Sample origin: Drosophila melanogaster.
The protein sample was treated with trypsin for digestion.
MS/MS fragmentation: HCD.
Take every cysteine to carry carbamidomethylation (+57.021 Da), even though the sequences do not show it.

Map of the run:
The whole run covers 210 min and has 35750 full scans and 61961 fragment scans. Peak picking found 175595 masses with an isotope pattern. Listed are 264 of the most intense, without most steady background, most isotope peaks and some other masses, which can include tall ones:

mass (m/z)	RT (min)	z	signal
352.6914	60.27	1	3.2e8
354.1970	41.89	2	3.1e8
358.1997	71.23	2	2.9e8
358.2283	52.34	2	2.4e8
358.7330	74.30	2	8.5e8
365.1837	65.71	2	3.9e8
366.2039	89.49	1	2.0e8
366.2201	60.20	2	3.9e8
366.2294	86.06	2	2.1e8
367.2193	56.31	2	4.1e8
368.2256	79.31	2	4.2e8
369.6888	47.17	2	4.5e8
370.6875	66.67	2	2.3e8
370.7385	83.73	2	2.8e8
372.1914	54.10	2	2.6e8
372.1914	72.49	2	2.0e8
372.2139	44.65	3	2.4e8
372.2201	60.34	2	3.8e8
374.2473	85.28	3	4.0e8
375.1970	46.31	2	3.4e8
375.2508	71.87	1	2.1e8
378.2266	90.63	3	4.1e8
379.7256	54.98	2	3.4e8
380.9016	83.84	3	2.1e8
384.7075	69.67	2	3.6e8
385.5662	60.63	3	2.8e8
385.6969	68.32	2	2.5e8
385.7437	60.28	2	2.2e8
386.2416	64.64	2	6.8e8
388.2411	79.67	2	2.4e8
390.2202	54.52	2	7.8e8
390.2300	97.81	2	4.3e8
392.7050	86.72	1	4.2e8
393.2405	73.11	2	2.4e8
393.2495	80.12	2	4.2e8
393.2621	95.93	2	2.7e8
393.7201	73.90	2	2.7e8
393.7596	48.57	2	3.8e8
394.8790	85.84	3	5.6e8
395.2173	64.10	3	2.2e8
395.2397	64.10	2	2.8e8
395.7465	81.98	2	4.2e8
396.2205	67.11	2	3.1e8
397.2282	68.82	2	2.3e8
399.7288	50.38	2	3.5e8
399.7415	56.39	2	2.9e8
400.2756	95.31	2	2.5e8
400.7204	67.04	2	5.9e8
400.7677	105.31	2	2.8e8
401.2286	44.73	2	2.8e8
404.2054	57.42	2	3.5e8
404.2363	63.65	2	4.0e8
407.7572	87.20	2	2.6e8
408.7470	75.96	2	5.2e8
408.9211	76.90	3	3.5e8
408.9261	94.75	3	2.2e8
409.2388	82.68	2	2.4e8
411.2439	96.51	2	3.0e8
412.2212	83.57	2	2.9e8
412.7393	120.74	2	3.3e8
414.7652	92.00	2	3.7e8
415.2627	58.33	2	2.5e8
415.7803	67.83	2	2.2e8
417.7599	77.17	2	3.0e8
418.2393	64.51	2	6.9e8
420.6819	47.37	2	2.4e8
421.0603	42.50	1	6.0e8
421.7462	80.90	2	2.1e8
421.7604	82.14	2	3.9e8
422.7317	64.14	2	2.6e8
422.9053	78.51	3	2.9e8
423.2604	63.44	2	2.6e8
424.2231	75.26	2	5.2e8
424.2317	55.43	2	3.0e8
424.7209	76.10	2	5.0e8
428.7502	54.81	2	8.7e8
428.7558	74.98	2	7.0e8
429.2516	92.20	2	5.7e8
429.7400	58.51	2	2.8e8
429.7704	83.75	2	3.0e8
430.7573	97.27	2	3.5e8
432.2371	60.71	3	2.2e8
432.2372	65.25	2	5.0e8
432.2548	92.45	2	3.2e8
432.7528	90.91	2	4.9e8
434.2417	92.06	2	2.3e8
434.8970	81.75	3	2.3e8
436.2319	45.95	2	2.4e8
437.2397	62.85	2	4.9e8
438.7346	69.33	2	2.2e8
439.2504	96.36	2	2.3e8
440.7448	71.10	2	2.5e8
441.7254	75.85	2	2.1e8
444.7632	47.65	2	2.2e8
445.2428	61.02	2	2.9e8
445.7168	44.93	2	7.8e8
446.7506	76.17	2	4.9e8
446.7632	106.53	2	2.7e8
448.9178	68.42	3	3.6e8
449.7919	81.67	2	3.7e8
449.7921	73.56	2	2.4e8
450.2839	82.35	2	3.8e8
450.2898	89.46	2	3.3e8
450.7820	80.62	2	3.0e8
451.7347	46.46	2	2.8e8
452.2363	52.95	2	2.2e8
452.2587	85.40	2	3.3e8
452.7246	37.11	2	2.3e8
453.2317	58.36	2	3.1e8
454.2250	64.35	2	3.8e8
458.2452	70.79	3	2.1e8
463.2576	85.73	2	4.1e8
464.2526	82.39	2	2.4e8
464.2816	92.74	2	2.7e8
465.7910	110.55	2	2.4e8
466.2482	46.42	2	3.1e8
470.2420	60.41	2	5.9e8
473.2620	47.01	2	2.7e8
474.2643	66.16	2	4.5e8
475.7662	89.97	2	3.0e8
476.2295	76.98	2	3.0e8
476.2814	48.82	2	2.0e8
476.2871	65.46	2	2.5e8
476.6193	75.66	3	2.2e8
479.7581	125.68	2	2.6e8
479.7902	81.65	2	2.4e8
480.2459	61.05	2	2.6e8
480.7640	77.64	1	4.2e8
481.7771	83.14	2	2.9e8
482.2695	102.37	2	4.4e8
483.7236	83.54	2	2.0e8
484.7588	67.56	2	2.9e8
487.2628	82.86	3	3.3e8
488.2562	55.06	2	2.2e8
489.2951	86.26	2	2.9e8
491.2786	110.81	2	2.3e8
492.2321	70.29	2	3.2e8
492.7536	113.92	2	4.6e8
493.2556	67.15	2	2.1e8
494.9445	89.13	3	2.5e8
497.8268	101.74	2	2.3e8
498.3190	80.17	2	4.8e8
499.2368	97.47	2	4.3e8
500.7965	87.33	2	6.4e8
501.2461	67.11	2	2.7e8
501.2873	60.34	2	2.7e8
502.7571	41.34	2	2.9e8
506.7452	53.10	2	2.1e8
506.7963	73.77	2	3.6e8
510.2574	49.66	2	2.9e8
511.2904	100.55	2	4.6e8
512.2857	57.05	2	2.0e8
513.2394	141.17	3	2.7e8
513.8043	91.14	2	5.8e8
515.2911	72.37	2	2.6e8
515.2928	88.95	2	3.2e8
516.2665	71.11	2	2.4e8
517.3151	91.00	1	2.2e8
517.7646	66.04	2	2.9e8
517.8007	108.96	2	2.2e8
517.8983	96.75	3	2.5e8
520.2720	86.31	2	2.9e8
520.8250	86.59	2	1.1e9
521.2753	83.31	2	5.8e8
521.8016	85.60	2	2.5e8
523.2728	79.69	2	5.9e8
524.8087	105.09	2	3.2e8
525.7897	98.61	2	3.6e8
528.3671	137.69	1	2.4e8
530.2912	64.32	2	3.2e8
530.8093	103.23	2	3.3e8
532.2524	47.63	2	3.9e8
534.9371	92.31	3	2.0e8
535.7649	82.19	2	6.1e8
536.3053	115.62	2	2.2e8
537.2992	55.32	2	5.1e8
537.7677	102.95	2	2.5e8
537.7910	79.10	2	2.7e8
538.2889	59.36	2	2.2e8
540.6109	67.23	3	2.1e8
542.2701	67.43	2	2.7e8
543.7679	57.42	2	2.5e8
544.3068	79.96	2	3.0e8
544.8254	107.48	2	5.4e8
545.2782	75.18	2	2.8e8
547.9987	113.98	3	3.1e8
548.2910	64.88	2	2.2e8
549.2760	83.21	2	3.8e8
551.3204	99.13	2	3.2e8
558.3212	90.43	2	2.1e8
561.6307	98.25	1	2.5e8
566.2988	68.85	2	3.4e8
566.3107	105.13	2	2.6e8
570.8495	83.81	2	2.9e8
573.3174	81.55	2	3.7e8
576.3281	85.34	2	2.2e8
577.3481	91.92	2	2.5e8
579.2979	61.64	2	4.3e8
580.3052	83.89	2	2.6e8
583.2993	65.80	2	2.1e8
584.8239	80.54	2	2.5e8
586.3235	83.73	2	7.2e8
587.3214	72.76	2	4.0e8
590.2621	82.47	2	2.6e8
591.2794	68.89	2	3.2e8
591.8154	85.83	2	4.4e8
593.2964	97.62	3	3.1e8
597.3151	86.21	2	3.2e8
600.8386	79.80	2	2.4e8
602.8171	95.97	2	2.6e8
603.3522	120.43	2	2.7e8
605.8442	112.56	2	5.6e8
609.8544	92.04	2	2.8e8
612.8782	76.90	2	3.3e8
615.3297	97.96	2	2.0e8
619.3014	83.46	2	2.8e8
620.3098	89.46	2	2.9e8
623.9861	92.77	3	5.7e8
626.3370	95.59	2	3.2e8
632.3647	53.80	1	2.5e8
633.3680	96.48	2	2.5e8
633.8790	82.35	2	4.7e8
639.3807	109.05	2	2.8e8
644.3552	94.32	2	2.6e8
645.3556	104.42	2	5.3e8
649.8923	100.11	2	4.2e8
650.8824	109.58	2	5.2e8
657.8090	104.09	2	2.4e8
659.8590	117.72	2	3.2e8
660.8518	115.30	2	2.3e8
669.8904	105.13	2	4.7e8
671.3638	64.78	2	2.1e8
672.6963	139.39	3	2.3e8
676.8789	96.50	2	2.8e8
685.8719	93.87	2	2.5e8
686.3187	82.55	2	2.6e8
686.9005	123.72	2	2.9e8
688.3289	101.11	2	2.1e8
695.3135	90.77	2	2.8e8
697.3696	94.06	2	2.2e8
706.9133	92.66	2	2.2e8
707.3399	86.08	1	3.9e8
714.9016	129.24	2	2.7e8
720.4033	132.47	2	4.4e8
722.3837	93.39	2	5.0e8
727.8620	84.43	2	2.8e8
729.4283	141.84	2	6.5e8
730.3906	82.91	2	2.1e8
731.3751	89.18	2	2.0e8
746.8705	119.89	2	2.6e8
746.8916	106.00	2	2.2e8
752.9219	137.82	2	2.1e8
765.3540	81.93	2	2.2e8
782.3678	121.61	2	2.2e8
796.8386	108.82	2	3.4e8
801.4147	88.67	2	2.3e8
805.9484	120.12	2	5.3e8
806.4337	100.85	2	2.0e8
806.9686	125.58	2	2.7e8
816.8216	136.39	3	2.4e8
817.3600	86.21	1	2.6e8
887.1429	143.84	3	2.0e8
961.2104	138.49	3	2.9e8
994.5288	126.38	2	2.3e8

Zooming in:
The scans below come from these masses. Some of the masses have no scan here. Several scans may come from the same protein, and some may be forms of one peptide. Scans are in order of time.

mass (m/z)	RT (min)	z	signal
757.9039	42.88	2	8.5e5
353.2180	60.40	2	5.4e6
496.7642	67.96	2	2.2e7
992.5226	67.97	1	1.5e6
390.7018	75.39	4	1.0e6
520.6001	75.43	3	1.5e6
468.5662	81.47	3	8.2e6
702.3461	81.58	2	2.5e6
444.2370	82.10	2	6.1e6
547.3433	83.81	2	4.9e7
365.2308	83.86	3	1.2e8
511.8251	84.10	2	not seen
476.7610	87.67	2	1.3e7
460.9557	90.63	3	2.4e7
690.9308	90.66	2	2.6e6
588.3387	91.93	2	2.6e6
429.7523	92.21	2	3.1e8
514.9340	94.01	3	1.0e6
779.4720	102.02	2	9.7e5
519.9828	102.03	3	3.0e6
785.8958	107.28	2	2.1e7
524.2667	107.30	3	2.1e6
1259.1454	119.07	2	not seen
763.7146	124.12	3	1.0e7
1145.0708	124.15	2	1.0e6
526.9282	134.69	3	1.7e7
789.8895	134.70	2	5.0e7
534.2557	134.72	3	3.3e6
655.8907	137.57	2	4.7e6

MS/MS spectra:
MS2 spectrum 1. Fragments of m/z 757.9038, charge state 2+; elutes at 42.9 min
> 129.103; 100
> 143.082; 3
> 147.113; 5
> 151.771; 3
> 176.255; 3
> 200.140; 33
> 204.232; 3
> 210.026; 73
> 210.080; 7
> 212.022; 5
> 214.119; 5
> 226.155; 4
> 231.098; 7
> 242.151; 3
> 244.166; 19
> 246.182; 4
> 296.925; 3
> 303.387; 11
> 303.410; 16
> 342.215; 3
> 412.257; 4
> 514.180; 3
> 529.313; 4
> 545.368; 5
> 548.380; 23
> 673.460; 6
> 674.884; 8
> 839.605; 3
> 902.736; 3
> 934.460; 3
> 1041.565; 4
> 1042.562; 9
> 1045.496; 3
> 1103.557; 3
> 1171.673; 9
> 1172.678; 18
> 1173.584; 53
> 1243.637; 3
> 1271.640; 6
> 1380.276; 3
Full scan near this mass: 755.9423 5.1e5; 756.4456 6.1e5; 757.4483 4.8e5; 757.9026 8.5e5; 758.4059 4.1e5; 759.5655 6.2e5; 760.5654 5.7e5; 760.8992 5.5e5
Matches: unknown

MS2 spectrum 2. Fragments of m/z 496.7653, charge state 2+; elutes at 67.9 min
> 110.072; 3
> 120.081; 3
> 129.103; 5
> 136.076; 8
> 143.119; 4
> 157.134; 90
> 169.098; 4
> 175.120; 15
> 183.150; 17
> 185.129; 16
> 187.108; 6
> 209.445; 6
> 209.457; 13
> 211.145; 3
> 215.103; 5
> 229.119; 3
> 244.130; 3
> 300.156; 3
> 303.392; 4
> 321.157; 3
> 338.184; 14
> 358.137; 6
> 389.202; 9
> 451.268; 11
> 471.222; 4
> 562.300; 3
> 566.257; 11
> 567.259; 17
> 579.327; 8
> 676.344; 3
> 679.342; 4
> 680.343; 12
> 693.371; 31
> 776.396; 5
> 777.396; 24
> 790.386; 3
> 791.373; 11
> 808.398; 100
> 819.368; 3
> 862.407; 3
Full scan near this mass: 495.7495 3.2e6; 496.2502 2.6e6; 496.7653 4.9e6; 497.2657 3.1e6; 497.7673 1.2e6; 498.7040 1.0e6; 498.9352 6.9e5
Matches:
1) AIDNQLYR, very strong, 99%
From: Mucin 26B (Muc26B, Q9VMG7)
Fragment annotation: immonium Y = 136.076 | a2 = 157.134 | y1 = 175.120 | b2 = 185.129 | int ID = 229.119 | b3 = 300.156 | y2-NH3 = 321.157 | y2 = 338.184 | int DNQ = 358.137 | y3 = 451.268 | int IDNQ = 471.222 | y4-NH3 = 562.300 | y4 = 579.327 | y5-NH3 = 676.344 | y5 = 693.371 | y6-H2O = 790.386 | y6-NH3 = 791.373 | y6 = 808.398

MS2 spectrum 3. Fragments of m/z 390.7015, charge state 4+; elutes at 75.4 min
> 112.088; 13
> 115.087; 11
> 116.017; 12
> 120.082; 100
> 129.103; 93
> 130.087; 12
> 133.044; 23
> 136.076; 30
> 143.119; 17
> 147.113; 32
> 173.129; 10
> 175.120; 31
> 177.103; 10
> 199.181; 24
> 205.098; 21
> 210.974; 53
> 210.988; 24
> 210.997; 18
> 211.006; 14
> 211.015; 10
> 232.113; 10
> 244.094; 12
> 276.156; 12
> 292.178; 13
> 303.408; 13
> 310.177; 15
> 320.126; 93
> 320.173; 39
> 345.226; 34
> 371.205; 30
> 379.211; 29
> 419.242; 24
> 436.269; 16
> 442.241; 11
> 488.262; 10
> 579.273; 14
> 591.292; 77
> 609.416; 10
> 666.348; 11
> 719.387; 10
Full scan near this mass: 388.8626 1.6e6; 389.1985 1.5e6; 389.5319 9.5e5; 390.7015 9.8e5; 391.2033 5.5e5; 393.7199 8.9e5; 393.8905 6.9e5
Matches:
1) RYVCVYKPDGFR, very strong, 99%
From: Mucin 26B (Muc26B, Q9VMG7)
Fragment annotation: immonium R-NH3 = 112.088 | immonium F = 120.082 | immonium C(cam) = 133.044 | immonium Y = 136.076 | y1 = 175.120 | a2 = 292.178 | int DGF = 320.126 | b2 = 320.173 | y3 = 379.211 | b3 = 419.242 | b4 = 579.273 | y5 = 591.292 | y6 = 719.387

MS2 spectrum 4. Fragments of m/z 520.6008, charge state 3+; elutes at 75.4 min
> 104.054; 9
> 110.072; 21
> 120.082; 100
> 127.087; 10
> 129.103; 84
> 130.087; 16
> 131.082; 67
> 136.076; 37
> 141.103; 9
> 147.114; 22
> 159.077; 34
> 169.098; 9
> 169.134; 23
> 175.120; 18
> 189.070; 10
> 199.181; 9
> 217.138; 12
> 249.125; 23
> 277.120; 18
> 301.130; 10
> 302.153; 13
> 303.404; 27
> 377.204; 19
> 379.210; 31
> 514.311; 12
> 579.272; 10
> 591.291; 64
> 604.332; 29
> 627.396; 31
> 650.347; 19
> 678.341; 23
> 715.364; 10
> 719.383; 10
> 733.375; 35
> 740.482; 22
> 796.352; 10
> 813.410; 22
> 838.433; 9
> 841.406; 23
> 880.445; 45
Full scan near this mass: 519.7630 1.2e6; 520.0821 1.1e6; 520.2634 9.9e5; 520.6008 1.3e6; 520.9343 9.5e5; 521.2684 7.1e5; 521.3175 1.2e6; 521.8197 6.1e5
Same neutral mass as scan 3, at another charge and at about the same time. The peaks in common include scan 3's b4, y1, y3, y5 and y6.
Matches:
1) RYVCVYKPDGFR, very strong, 99%
From: Mucin 26B (Muc26B, Q9VMG7)
Fragment annotation: immonium F = 120.082 | immonium Y = 136.076 | y1 = 175.120 | y3 = 379.210 | b4 = 579.272 | y5 = 591.291 | a5 = 650.347 | b5 = 678.341 | y6 = 719.383 | a6 = 813.410 | b6 = 841.406
Probably mixed in: GMIILNRPK, 2+, precursor 521.32. Ions: y1 = 147.114 | b2 = 189.070 | b3 = 302.153 | y4 = 514.311 | y5 = 627.396 | y6 = 740.482

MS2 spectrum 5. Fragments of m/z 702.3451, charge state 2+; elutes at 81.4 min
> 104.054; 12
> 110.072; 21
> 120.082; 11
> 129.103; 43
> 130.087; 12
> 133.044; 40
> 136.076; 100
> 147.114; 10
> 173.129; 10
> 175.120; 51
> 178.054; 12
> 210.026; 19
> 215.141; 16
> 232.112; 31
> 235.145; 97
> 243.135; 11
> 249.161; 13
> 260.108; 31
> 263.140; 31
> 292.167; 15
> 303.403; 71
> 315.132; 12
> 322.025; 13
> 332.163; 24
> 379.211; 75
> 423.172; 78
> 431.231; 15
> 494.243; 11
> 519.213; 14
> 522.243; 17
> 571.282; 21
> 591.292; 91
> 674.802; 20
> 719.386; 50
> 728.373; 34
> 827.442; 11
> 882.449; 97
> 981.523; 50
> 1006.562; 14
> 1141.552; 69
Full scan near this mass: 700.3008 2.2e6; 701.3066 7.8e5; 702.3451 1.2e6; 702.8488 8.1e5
Relative to scan 3, this peptide measures about 156.10 Da lighter. Shared peaks include scan 3's y1, y3, y5 and y6. Shifted by that mass: that scan's b3 to 263.140 (b2 here), b4 to 423.172 (b3 here).
Matches:
1) YVCVYKPDGFR, very strong, 99%
From: Mucin 26B (Muc26B, Q9VMG7)
Fragment annotation: immonium F = 120.082 | immonium C(cam) = 133.044 | immonium Y = 136.076 | y1 = 175.120 | int VC-CO = 232.112 | a2 = 235.145 | int VC = 260.108 | b2 = 263.140 | int YK = 292.167 | y3 = 379.211 | b3 = 423.172 | y4 = 494.243 | b4 = 522.243 | y9²⁺ = 571.282 | y5 = 591.292 | y6 = 719.386 | y7 = 882.449 | y8 = 981.523 | y9 = 1141.552

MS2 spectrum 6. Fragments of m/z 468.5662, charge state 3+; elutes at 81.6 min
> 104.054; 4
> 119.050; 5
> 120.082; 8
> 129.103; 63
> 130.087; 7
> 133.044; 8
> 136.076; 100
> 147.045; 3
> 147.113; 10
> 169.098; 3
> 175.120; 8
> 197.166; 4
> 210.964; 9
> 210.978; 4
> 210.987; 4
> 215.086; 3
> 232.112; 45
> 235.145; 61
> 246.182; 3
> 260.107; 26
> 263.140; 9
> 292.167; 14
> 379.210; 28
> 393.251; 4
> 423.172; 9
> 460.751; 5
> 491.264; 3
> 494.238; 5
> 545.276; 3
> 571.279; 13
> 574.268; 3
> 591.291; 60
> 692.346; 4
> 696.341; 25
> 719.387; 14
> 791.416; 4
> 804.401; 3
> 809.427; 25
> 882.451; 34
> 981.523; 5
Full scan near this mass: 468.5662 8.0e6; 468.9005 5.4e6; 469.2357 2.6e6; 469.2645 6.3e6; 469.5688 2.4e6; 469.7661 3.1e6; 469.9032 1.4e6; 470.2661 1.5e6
Same neutral mass as scan 5, in a different charge state and at about the same time. Recurring here: scan 5's y1, y3, y4, y5, y6, y7, y8 and y9²⁺.
Matches:
1) YVCVYKPDGFR, very strong, 99%
From: Mucin 26B (Muc26B, Q9VMG7)
Fragment annotation: immonium F = 120.082 | immonium C(cam) = 133.044 | immonium Y = 136.076 | y1 = 175.120 | int VC-CO = 232.112 | a2 = 235.145 | int VC = 260.107 | b2 = 263.140 | int YK = 292.167 | y3 = 379.210 | b3 = 423.172 | y8²⁺ = 491.264 | y4 = 494.238 | y9²⁺ = 571.279 | y5-NH3 = 574.268 | y5 = 591.291 | y6 = 719.387 | y7 = 882.451 | y8 = 981.523

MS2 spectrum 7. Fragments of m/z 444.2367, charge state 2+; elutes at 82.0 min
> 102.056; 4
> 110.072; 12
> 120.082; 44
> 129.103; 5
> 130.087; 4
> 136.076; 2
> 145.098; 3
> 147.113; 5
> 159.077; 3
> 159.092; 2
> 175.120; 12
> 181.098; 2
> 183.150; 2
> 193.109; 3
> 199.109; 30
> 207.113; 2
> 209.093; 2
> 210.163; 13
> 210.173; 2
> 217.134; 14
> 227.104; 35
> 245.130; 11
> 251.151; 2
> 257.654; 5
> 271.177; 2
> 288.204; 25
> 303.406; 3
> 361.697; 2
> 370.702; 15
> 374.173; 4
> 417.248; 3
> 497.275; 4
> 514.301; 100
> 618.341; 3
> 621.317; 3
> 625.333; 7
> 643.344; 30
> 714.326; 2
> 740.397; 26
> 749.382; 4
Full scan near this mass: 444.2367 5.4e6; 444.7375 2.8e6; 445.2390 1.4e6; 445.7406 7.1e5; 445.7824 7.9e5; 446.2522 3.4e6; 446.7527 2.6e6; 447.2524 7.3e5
Matches:
1) FPEPELR, very strong, 99%
From: RE74144p (Jon65Aiv, Q8SYB5)
Fragment annotation: immonium E = 102.056 | immonium F = 120.082 | y1 = 175.120 | int PE-CO = 199.109 | int PE-H2O = 209.093 | a2 = 217.134 | int PE = 227.104 | b2 = 245.130 | y4²⁺ = 257.654 | y2-NH3 = 271.177 | y2 = 288.204 | y6-H2O²⁺ = 361.697 | y6²⁺ = 370.702 | b3 = 374.173 | y3 = 417.248 | y4-NH3 = 497.275 | y4 = 514.301 | y5-H2O = 625.333 | y5 = 643.344 | y6 = 740.397

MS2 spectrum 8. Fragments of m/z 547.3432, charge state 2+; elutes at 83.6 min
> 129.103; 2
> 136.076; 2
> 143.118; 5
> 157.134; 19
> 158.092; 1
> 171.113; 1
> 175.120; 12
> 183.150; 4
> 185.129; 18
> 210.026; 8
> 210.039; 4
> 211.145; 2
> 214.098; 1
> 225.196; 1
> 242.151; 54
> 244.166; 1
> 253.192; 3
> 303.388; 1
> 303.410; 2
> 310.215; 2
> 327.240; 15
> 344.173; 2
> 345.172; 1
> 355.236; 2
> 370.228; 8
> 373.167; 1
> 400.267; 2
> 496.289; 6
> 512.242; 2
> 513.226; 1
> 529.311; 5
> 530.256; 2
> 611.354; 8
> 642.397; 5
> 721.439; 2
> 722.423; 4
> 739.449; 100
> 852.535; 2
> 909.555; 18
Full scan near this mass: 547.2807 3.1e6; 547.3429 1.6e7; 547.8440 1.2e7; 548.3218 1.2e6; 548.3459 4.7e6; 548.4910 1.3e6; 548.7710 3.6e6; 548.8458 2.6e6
Matches:
1) ALGLPIERPK, very strong, 99%
From: Probable citrate synthase, mitochondrial (Cs1, Q9W401)
Fragment annotation: y1-H2O = 129.103 | int LG-CO = 143.118 | a2 = 157.134 | int LG = 171.113 | int LP-CO = 183.150 | b2 = 185.129 | int LP = 211.145 | b3 = 242.151 | y2 = 244.166 | a4 = 327.240 | b4 = 355.236 | y6²⁺ = 370.228 | y3 = 400.267 | int PIER = 496.289 | y4 = 529.311 | y5 = 642.397 | y6-H2O = 721.439 | y6-NH3 = 722.423 | y6 = 739.449 | y7 = 852.535 | y8 = 909.555

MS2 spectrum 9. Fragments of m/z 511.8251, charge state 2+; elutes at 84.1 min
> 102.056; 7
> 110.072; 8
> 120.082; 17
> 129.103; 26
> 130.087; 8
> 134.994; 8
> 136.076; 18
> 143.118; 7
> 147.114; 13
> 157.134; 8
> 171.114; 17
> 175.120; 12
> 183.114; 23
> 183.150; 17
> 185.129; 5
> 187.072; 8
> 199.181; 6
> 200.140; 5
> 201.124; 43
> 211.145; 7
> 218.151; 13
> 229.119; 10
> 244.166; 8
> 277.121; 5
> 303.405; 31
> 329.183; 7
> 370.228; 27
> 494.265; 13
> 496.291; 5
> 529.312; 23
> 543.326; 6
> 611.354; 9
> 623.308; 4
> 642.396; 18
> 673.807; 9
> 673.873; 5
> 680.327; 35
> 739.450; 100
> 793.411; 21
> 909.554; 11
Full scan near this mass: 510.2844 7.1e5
Relative to scan 8, this peptide measures about 71.04 Da lighter. The peaks in common include scan 8's y2, y4, y5, y6, y6²⁺ and y8. Moved by the same mass: that scan's b3 to 171.114 (b2 here).
Matches:
1) LGLPIERPK, very strong, 99%
From: Probable citrate synthase, mitochondrial (Cs1, Q9W401)
Fragment annotation: immonium E = 102.056 | y1-H2O = 129.103 | y1-NH3 = 130.087 | a2 = 143.118 | y1 = 147.114 | b2 = 171.114 | y2 = 244.166 | y6²⁺ = 370.228 | int PIER = 496.291 | y4 = 529.312 | y5 = 642.396 | y6 = 739.450 | y8 = 909.554

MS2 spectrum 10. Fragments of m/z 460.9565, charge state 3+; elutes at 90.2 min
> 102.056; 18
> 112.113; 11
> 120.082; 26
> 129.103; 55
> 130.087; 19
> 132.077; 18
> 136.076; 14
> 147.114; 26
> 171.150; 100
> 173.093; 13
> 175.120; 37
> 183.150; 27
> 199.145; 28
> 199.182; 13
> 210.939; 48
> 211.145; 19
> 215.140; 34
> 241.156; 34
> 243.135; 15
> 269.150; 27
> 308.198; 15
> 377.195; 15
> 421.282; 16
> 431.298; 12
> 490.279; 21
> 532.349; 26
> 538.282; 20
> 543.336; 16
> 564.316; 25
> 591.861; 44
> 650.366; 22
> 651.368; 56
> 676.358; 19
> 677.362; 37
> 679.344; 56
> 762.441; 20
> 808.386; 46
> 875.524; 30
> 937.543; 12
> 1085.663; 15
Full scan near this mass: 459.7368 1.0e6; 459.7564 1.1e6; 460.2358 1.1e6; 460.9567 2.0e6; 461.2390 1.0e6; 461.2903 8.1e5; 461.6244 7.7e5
Matches:
1) VVPPILTETGKVK, very strong, 99%
From: Probable citrate synthase, mitochondrial (Cs1, Q9W401)
Fragment annotation: immonium E = 102.056 | y1-H2O = 129.103 | y1-NH3 = 130.087 | y1 = 147.114 | a2 = 171.150 | b2 = 199.145 | int PPI = 308.198 | int PPIL = 421.282 | y4 = 431.298 | y5 = 532.349 | y10²⁺ = 543.336 | y11²⁺ = 591.861 | y7 = 762.441 | y8 = 875.524 | y10 = 1085.663

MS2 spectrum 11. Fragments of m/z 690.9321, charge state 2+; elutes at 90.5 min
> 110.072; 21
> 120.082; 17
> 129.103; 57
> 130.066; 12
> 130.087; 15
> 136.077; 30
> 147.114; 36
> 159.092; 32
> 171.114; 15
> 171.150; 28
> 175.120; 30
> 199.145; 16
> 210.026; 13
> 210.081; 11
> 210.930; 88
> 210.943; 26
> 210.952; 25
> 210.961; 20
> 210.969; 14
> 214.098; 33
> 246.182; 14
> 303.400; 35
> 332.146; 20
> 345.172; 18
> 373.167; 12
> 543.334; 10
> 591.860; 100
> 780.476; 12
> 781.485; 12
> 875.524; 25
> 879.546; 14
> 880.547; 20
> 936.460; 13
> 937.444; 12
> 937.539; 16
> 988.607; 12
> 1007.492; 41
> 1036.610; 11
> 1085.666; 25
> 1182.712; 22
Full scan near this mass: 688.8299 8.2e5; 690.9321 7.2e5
Same neutral mass as scan 10, at another charge and at about the same time. The peaks in common include that scan's b2, y1, y8, y10, y10²⁺ and y11²⁺.
Matches:
1) VVPPILTETGKVK, very strong, 99%
From: Probable citrate synthase, mitochondrial (Cs1, Q9W401)
Fragment annotation: y1-H2O = 129.103 | y1-NH3 = 130.087 | y1 = 147.114 | a2 = 171.150 | b2 = 199.145 | y2 = 246.182 | int TET = 332.146 | y10²⁺ = 543.334 | y11²⁺ = 591.860 | y8 = 875.524 | y9 = 988.607 | y10 = 1085.666 | y11 = 1182.712

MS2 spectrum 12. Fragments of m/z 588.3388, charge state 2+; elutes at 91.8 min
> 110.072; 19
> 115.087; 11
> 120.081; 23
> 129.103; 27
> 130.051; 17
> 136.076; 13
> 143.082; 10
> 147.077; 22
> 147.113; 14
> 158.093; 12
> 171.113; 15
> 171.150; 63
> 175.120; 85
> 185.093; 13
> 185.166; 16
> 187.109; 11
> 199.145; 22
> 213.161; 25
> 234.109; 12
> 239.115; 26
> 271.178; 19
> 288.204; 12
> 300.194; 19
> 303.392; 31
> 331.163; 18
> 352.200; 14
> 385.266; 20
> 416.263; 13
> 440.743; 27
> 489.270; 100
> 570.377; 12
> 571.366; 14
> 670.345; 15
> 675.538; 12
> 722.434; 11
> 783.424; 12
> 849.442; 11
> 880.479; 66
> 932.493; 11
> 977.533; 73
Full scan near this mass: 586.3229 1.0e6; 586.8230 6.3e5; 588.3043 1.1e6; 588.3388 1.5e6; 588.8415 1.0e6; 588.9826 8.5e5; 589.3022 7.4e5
Compared with scan 10, this peptide measures about 205.18 Da lighter. Recurring here: that scan's b2 and y1. Shifted by that mass, divided by the ion's charge: scan 10's y8 to 670.345 (y6 here), y10 to 880.479 (y8 here), y10²⁺ to 440.743 (y8²⁺ here), y11²⁺ to 489.270 (y9²⁺ here).
Matches:
1) VVPPILTETGK + a sodium ion in place of a proton (+21.982 Da) (site open), strong, 90%
From: Probable citrate synthase, mitochondrial (Cs1, Q9W401)
Fragment annotation: y1-H2O = 129.103 | y1 = 147.113 | a2 = 171.150 | y2-NH3 = 187.109 | b2 = 199.145 | y8²⁺ = 440.743 | y9²⁺ = 489.270 | y6 = 670.345 | y7 = 783.424 | y8 = 880.479 | y9 = 977.533

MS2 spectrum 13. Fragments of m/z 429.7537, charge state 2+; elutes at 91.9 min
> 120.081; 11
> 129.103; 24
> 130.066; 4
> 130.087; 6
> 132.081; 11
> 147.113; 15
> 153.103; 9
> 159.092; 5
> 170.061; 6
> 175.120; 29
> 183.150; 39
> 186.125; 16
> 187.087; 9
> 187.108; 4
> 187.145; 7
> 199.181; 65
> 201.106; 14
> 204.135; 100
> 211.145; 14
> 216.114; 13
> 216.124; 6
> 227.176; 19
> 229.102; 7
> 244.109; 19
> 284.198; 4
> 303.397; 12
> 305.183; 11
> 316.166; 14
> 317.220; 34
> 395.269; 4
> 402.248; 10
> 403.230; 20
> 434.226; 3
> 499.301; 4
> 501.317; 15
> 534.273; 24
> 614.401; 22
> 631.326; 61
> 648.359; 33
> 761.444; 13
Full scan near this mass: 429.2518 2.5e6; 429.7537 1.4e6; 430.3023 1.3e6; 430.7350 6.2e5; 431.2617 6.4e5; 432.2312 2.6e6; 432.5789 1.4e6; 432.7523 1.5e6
Matches:
1) PILTETGK, very strong, 99%
From: Probable citrate synthase, mitochondrial (Cs1, Q9W401)
Fragment annotation: y1-H2O = 129.103 | y1-NH3 = 130.087 | y1 = 147.113 | a2 = 183.150 | y2-H2O = 186.125 | y2-NH3 = 187.108 | int IL-CO = 199.181 | y2 = 204.135 | b2 = 211.145 | int IL = 227.176 | y3 = 305.183 | y6-NH3²⁺ = 316.166 | y4 = 434.226 | y6-NH3 = 631.326 | y6 = 648.359 | y7 = 761.444

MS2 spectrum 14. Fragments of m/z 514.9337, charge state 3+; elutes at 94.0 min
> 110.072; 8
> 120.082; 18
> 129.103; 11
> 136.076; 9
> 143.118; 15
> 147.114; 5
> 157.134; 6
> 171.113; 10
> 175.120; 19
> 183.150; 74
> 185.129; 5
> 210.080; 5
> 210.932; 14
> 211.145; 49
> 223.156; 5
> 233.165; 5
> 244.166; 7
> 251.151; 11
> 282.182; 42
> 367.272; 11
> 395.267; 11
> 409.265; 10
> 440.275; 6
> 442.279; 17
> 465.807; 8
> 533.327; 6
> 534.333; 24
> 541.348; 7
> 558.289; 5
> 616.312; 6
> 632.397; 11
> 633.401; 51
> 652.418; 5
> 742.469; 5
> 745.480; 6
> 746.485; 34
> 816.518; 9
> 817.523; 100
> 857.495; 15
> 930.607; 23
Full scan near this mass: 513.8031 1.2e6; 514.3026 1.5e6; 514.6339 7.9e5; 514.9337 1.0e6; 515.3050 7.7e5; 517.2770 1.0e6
Matches:
1) HLPEDETFQLVSK, weak, 60%
From: Probable citrate synthase, mitochondrial (Cs1, Q9W401), if the peptide is right
Fragment annotation: immonium H = 110.072 | immonium F = 120.082 | y1-H2O = 129.103 | y1 = 147.114 | a2 = 223.156 | b2 = 251.151

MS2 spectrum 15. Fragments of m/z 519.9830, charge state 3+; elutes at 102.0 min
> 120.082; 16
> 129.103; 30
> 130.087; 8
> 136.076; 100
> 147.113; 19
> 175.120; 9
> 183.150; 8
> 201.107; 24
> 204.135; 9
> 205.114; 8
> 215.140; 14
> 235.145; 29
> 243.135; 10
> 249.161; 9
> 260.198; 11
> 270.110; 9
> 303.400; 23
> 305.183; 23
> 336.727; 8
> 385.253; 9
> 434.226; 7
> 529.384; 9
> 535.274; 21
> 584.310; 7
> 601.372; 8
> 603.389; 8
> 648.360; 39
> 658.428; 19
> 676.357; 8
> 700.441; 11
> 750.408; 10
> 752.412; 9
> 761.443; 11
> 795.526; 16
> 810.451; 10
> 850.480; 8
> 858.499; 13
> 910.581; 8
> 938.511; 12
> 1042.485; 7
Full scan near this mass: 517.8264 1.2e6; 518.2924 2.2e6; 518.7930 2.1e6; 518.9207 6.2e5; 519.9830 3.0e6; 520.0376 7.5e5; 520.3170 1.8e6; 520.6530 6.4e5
Against scan 13, the neutral mass is about 699.43 Da heavier. Shared peaks include that scan's y1, y2, y3, y4, y6 and y7. Moved by the same mass: that scan's b2 to 910.581 (b8 here).
Matches:
1) IYKVVPPILTETGK, very strong, 99%
From: Probable citrate synthase, mitochondrial (Cs1, Q9W401)
Fragment annotation: y1-H2O = 129.103 | y1-NH3 = 130.087 | immonium Y = 136.076 | y1 = 147.113 | y2 = 204.135 | int LT = 215.140 | a2 = 249.161 | y3 = 305.183 | y4 = 434.226 | y5 = 535.274 | b5 = 603.389 | y6 = 648.360 | b6 = 700.441 | y7 = 761.443 | y8 = 858.499 | b8 = 910.581

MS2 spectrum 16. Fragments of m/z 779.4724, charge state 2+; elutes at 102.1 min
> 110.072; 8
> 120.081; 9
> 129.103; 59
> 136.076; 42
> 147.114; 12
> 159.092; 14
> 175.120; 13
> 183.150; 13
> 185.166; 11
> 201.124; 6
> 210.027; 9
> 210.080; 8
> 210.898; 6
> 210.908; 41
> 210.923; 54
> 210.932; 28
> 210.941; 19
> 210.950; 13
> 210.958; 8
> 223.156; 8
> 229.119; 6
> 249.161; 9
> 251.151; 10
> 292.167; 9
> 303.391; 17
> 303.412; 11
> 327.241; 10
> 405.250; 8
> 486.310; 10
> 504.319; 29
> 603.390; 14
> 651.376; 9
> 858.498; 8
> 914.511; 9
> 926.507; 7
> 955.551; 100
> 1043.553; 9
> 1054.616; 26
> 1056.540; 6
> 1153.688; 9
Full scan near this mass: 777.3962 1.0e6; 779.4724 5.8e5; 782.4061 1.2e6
The same neutral mass as scan 15, in a different charge state and at about the same time. Shared peaks include that scan's b5, y1 and y8.
Matches:
1) IYKVVPPILTETGK, strong, 90%
From: Probable citrate synthase, mitochondrial (Cs1, Q9W401)
Fragment annotation: y1-H2O = 129.103 | immonium Y = 136.076 | y1 = 147.114 | a2 = 249.161 | int KVV = 327.241 | b3 = 405.250 | b4-H2O = 486.310 | b4 = 504.319 | b5 = 603.390 | int PPILTE = 651.376 | y8 = 858.498 | y9 = 955.551 | y10 = 1054.616 | y11 = 1153.688

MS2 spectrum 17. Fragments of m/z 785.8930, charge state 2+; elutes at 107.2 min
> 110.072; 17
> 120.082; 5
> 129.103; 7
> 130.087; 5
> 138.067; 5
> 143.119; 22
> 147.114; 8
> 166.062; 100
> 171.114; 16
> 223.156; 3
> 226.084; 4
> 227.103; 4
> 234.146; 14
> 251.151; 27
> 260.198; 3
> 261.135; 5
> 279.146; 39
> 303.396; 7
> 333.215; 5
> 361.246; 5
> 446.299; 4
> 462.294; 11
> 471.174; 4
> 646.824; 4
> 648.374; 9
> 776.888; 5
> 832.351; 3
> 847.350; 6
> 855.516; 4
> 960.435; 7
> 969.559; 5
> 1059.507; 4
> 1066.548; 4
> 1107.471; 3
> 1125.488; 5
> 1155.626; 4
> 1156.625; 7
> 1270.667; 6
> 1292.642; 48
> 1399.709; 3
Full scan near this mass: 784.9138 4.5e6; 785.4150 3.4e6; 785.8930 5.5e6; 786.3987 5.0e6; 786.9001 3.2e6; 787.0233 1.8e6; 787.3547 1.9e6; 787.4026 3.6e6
Matches:
1) (fo)-HLPEDETFQLVSK, strong, 85%
From: Probable citrate synthase, mitochondrial (Cs1, Q9W401)
Fragment annotation: immonium H = 110.072 | immonium F = 120.082 | y1-H2O = 129.103 | y1-NH3 = 130.087 | a1 = 138.067 | y1 = 147.114 | b1 = 166.062 | int PE = 227.103 | y2 = 234.146 | a2 = 251.151 | b2-H2O = 261.135 | b2 = 279.146 | y3 = 333.215 | y4 = 446.299 | int PEDE = 471.174 | y11²⁺ = 646.824 | precursor-H2O²⁺ = 776.888 | b7-H2O = 832.351 | y9 = 1066.548 | b9-H2O = 1107.471 | b9 = 1125.488 | y11 = 1292.642

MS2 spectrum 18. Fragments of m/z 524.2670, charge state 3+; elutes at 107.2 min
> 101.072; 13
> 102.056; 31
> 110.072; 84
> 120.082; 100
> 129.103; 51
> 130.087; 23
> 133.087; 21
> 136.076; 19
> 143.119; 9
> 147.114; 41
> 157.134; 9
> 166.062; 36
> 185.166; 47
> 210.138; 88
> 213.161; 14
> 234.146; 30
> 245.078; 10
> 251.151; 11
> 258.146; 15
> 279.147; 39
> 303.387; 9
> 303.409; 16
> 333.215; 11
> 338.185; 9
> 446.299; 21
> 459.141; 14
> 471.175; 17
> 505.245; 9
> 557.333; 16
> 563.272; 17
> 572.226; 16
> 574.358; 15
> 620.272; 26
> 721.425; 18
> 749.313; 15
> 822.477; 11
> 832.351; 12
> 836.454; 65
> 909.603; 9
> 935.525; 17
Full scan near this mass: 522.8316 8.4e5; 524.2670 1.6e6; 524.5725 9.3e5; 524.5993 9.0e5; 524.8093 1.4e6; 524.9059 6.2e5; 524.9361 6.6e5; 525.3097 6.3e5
Same neutral mass as scan 17, at another charge and at about the same time. Shared peaks include scan 17's b1, b2, y1, y2, y3 and y4.
Matches:
1) (fo)-HLPEDETFQLVSK, strong, 90%
From: Probable citrate synthase, mitochondrial (Cs1, Q9W401)
Fragment annotation: immonium Q = 101.072 | immonium E = 102.056 | immonium H = 110.072 | immonium F = 120.082 | y1-H2O = 129.103 | y1-NH3 = 130.087 | y1 = 147.114 | b1 = 166.062 | int LV-CO = 185.166 | int LV = 213.161 | y2 = 234.146 | int ED = 245.078 | a2 = 251.151 | b2 = 279.147 | y3 = 333.215 | y4 = 446.299 | int PEDE = 471.175 | b4 = 505.245 | y5-NH3 = 557.333 | int PEDET = 572.226 | y5 = 574.358 | b5 = 620.272 | y6 = 721.425 | b6 = 749.313 | y7 = 822.477 | b7-H2O = 832.351

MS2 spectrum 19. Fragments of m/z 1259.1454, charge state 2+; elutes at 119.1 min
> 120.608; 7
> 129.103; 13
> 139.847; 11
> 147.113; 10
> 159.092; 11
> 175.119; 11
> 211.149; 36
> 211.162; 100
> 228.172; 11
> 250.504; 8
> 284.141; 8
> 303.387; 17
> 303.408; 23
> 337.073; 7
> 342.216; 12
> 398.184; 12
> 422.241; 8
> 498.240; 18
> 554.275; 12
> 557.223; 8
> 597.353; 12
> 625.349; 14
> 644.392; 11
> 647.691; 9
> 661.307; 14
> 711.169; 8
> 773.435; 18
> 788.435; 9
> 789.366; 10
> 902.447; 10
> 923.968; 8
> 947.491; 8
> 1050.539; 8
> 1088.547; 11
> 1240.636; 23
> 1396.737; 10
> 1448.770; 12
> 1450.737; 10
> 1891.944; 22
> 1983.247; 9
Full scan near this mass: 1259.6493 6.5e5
Matches:
1) VKNPWPNVDAHSGVLLQYYGMK with an M+1 precursor, strong, 90%
From: Probable citrate synthase, mitochondrial (Cs1, Q9W401)
Fragment annotation: y1-H2O = 129.103 | y1 = 147.113 | immonium W = 159.092 | b2 = 228.172 | b3 = 342.216 | int NPW = 398.184 | b4-NH3 = 422.241 | y4 = 498.240 | a5 = 597.353 | b5 = 625.349 | y5 = 661.307 | y6 = 789.366 | y7 = 902.447 | b9 = 1050.539 | b11-H2O = 1240.636 | y17 = 1891.944

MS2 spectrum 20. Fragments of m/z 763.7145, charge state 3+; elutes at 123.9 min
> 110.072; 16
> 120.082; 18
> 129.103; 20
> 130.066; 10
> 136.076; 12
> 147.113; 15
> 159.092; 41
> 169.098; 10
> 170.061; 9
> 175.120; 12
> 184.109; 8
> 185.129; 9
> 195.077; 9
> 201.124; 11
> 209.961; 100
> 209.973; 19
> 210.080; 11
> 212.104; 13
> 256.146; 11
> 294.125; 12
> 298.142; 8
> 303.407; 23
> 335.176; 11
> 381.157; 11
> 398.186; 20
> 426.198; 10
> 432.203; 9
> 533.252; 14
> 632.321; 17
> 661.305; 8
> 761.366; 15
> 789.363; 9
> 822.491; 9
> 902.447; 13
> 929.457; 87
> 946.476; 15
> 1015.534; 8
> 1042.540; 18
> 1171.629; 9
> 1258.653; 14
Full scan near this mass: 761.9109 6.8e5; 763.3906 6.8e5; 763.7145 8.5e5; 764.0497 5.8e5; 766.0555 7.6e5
Matches:
1) NPWPNVDAHSGVLLQYYGMK, very strong, 99%
From: Probable citrate synthase, mitochondrial (Cs1, Q9W401)
Fragment annotation: immonium H = 110.072 | y1-H2O = 129.103 | immonium Y = 136.076 | y1 = 147.113 | immonium W = 159.092 | a2 = 184.109 | b2-NH3 = 195.077 | b2 = 212.104 | y3 = 335.176 | b3-NH3 = 381.157 | b3 = 398.186 | int PNVD = 426.198 | y5 = 661.305 | y6 = 789.363 | y7 = 902.447 | y17²⁺ = 946.476 | y8 = 1015.534 | y10 = 1171.629 | y11 = 1258.653

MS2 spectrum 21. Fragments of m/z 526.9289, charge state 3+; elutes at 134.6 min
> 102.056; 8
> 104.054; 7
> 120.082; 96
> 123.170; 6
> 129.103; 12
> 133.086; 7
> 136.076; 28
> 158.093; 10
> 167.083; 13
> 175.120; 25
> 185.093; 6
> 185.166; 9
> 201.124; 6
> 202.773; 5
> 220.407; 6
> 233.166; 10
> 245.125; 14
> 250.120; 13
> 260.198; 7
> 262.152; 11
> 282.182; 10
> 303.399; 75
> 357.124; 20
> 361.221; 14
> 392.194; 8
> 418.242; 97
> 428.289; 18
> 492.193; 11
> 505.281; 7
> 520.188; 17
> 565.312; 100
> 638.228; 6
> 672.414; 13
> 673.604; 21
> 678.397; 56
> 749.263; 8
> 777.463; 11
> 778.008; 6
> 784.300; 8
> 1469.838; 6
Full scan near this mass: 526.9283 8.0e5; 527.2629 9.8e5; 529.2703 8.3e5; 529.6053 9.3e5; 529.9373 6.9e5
Matches:
1) EMNYYTVLFGVSR, very strong, 99%
From: Probable citrate synthase, mitochondrial (Cs1, Q9W401)
Fragment annotation: a1 = 102.056 | immonium M = 104.054 | immonium F = 120.082 | immonium Y = 136.076 | y1-NH3 = 158.093 | y1 = 175.120 | int TV = 201.124 | y2-NH3 = 245.125 | y2 = 262.152 | b3-H2O = 357.124 | y3 = 361.221 | y4 = 418.242 | b4-H2O = 520.188 | y5 = 565.312 | y6 = 678.397 | y7 = 777.463 | b6-H2O = 784.300

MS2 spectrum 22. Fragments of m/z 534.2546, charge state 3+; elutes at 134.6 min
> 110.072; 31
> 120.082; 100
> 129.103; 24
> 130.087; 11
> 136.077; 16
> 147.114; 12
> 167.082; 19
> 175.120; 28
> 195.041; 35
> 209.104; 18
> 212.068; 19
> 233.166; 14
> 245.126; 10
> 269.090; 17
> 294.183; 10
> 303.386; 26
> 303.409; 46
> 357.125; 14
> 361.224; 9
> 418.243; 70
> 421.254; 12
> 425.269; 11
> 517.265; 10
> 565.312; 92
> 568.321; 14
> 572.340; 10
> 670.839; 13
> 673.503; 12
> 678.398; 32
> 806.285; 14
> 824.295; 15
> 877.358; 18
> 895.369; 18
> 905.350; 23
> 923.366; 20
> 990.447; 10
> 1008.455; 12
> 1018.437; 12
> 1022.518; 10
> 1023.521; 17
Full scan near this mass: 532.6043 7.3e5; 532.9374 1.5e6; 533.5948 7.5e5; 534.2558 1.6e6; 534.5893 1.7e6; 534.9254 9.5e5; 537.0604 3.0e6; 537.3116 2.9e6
Compared with scan 21, the neutral mass is about 21.98 Da heavier. The peaks in common include scan 21's y1, y3, y4, y5 and y6.
Matches:
1) EMNYYTVLFGVSR with a sodium ion in place of a proton (+21.982 Da) (unlocalised), strong, 90%
From: Probable citrate synthase, mitochondrial (Cs1, Q9W401)
Fragment annotation: immonium F = 120.082 | immonium Y = 136.077 | y1 = 175.120 | y2-NH3 = 245.126 | y3 = 361.224 | y4 = 418.243 | y5 = 565.312 | y6 = 678.398 | b6-H2O = 806.285 | b6 = 824.295 | a7 = 895.369 | b7-H2O = 905.350 | b7 = 923.366 | b8-H2O = 1018.437

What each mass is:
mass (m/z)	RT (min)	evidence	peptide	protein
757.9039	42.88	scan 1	not assigned	-
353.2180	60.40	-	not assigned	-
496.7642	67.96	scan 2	AIDNQLYR	Muc26B
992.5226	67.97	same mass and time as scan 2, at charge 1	AIDNQLYR	Muc26B
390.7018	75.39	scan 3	RYVCVYKPDGFR	Muc26B
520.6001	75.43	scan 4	RYVCVYKPDGFR	Muc26B
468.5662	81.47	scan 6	YVCVYKPDGFR	Muc26B
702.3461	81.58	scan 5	YVCVYKPDGFR	Muc26B
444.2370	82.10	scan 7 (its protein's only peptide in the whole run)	FPEPELR	Jon65Aiv (rests on one peptide)
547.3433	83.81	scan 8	ALGLPIERPK	Cs1
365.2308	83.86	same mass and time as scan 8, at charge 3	ALGLPIERPK	Cs1
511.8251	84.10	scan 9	LGLPIERPK	Cs1
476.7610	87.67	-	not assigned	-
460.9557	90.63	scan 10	VVPPILTETGKVK	Cs1
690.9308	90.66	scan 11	VVPPILTETGKVK	Cs1
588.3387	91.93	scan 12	VVPPILTETGK plus a sodium ion in place of a proton (+21.982 Da), site not determined	Cs1
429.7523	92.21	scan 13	PILTETGK	Cs1
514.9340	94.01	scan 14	HLPEDETFQLVSK (uncertain)	Cs1, if the peptide is right
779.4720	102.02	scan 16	IYKVVPPILTETGK	Cs1
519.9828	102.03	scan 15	IYKVVPPILTETGK	Cs1
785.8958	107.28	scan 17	(fo)-HLPEDETFQLVSK	Cs1
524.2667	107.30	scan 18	(fo)-HLPEDETFQLVSK	Cs1
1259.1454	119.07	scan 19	VKNPWPNVDAHSGVLLQYYGMK with an M+1 precursor	Cs1
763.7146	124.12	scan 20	NPWPNVDAHSGVLLQYYGMK	Cs1
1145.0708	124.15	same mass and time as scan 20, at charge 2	NPWPNVDAHSGVLLQYYGMK	Cs1
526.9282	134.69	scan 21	EMNYYTVLFGVSR	Cs1
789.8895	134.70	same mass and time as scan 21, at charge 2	EMNYYTVLFGVSR	Cs1
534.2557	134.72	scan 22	EMNYYTVLFGVSR, carrying a sodium ion in place of a proton (+21.982 Da) at an undetermined site	Cs1
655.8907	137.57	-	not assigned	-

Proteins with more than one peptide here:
- Scans 2, 3, 4, 5 and 6: 3 peptides of Mucin 26B (Muc26B, Q9VMG7). These scans cover residues 32-51 of its 471 residues.
- Scans 8, 9, 10, 11, 12, 13, 15, 16, 17, 18, 19, 20, 21 and 22: 10 peptides of Probable citrate synthase, mitochondrial (Cs1, Q9W401). These scans cover residues 368-429 and 442-451 of its 464 residues. Scan 14 may belong here too.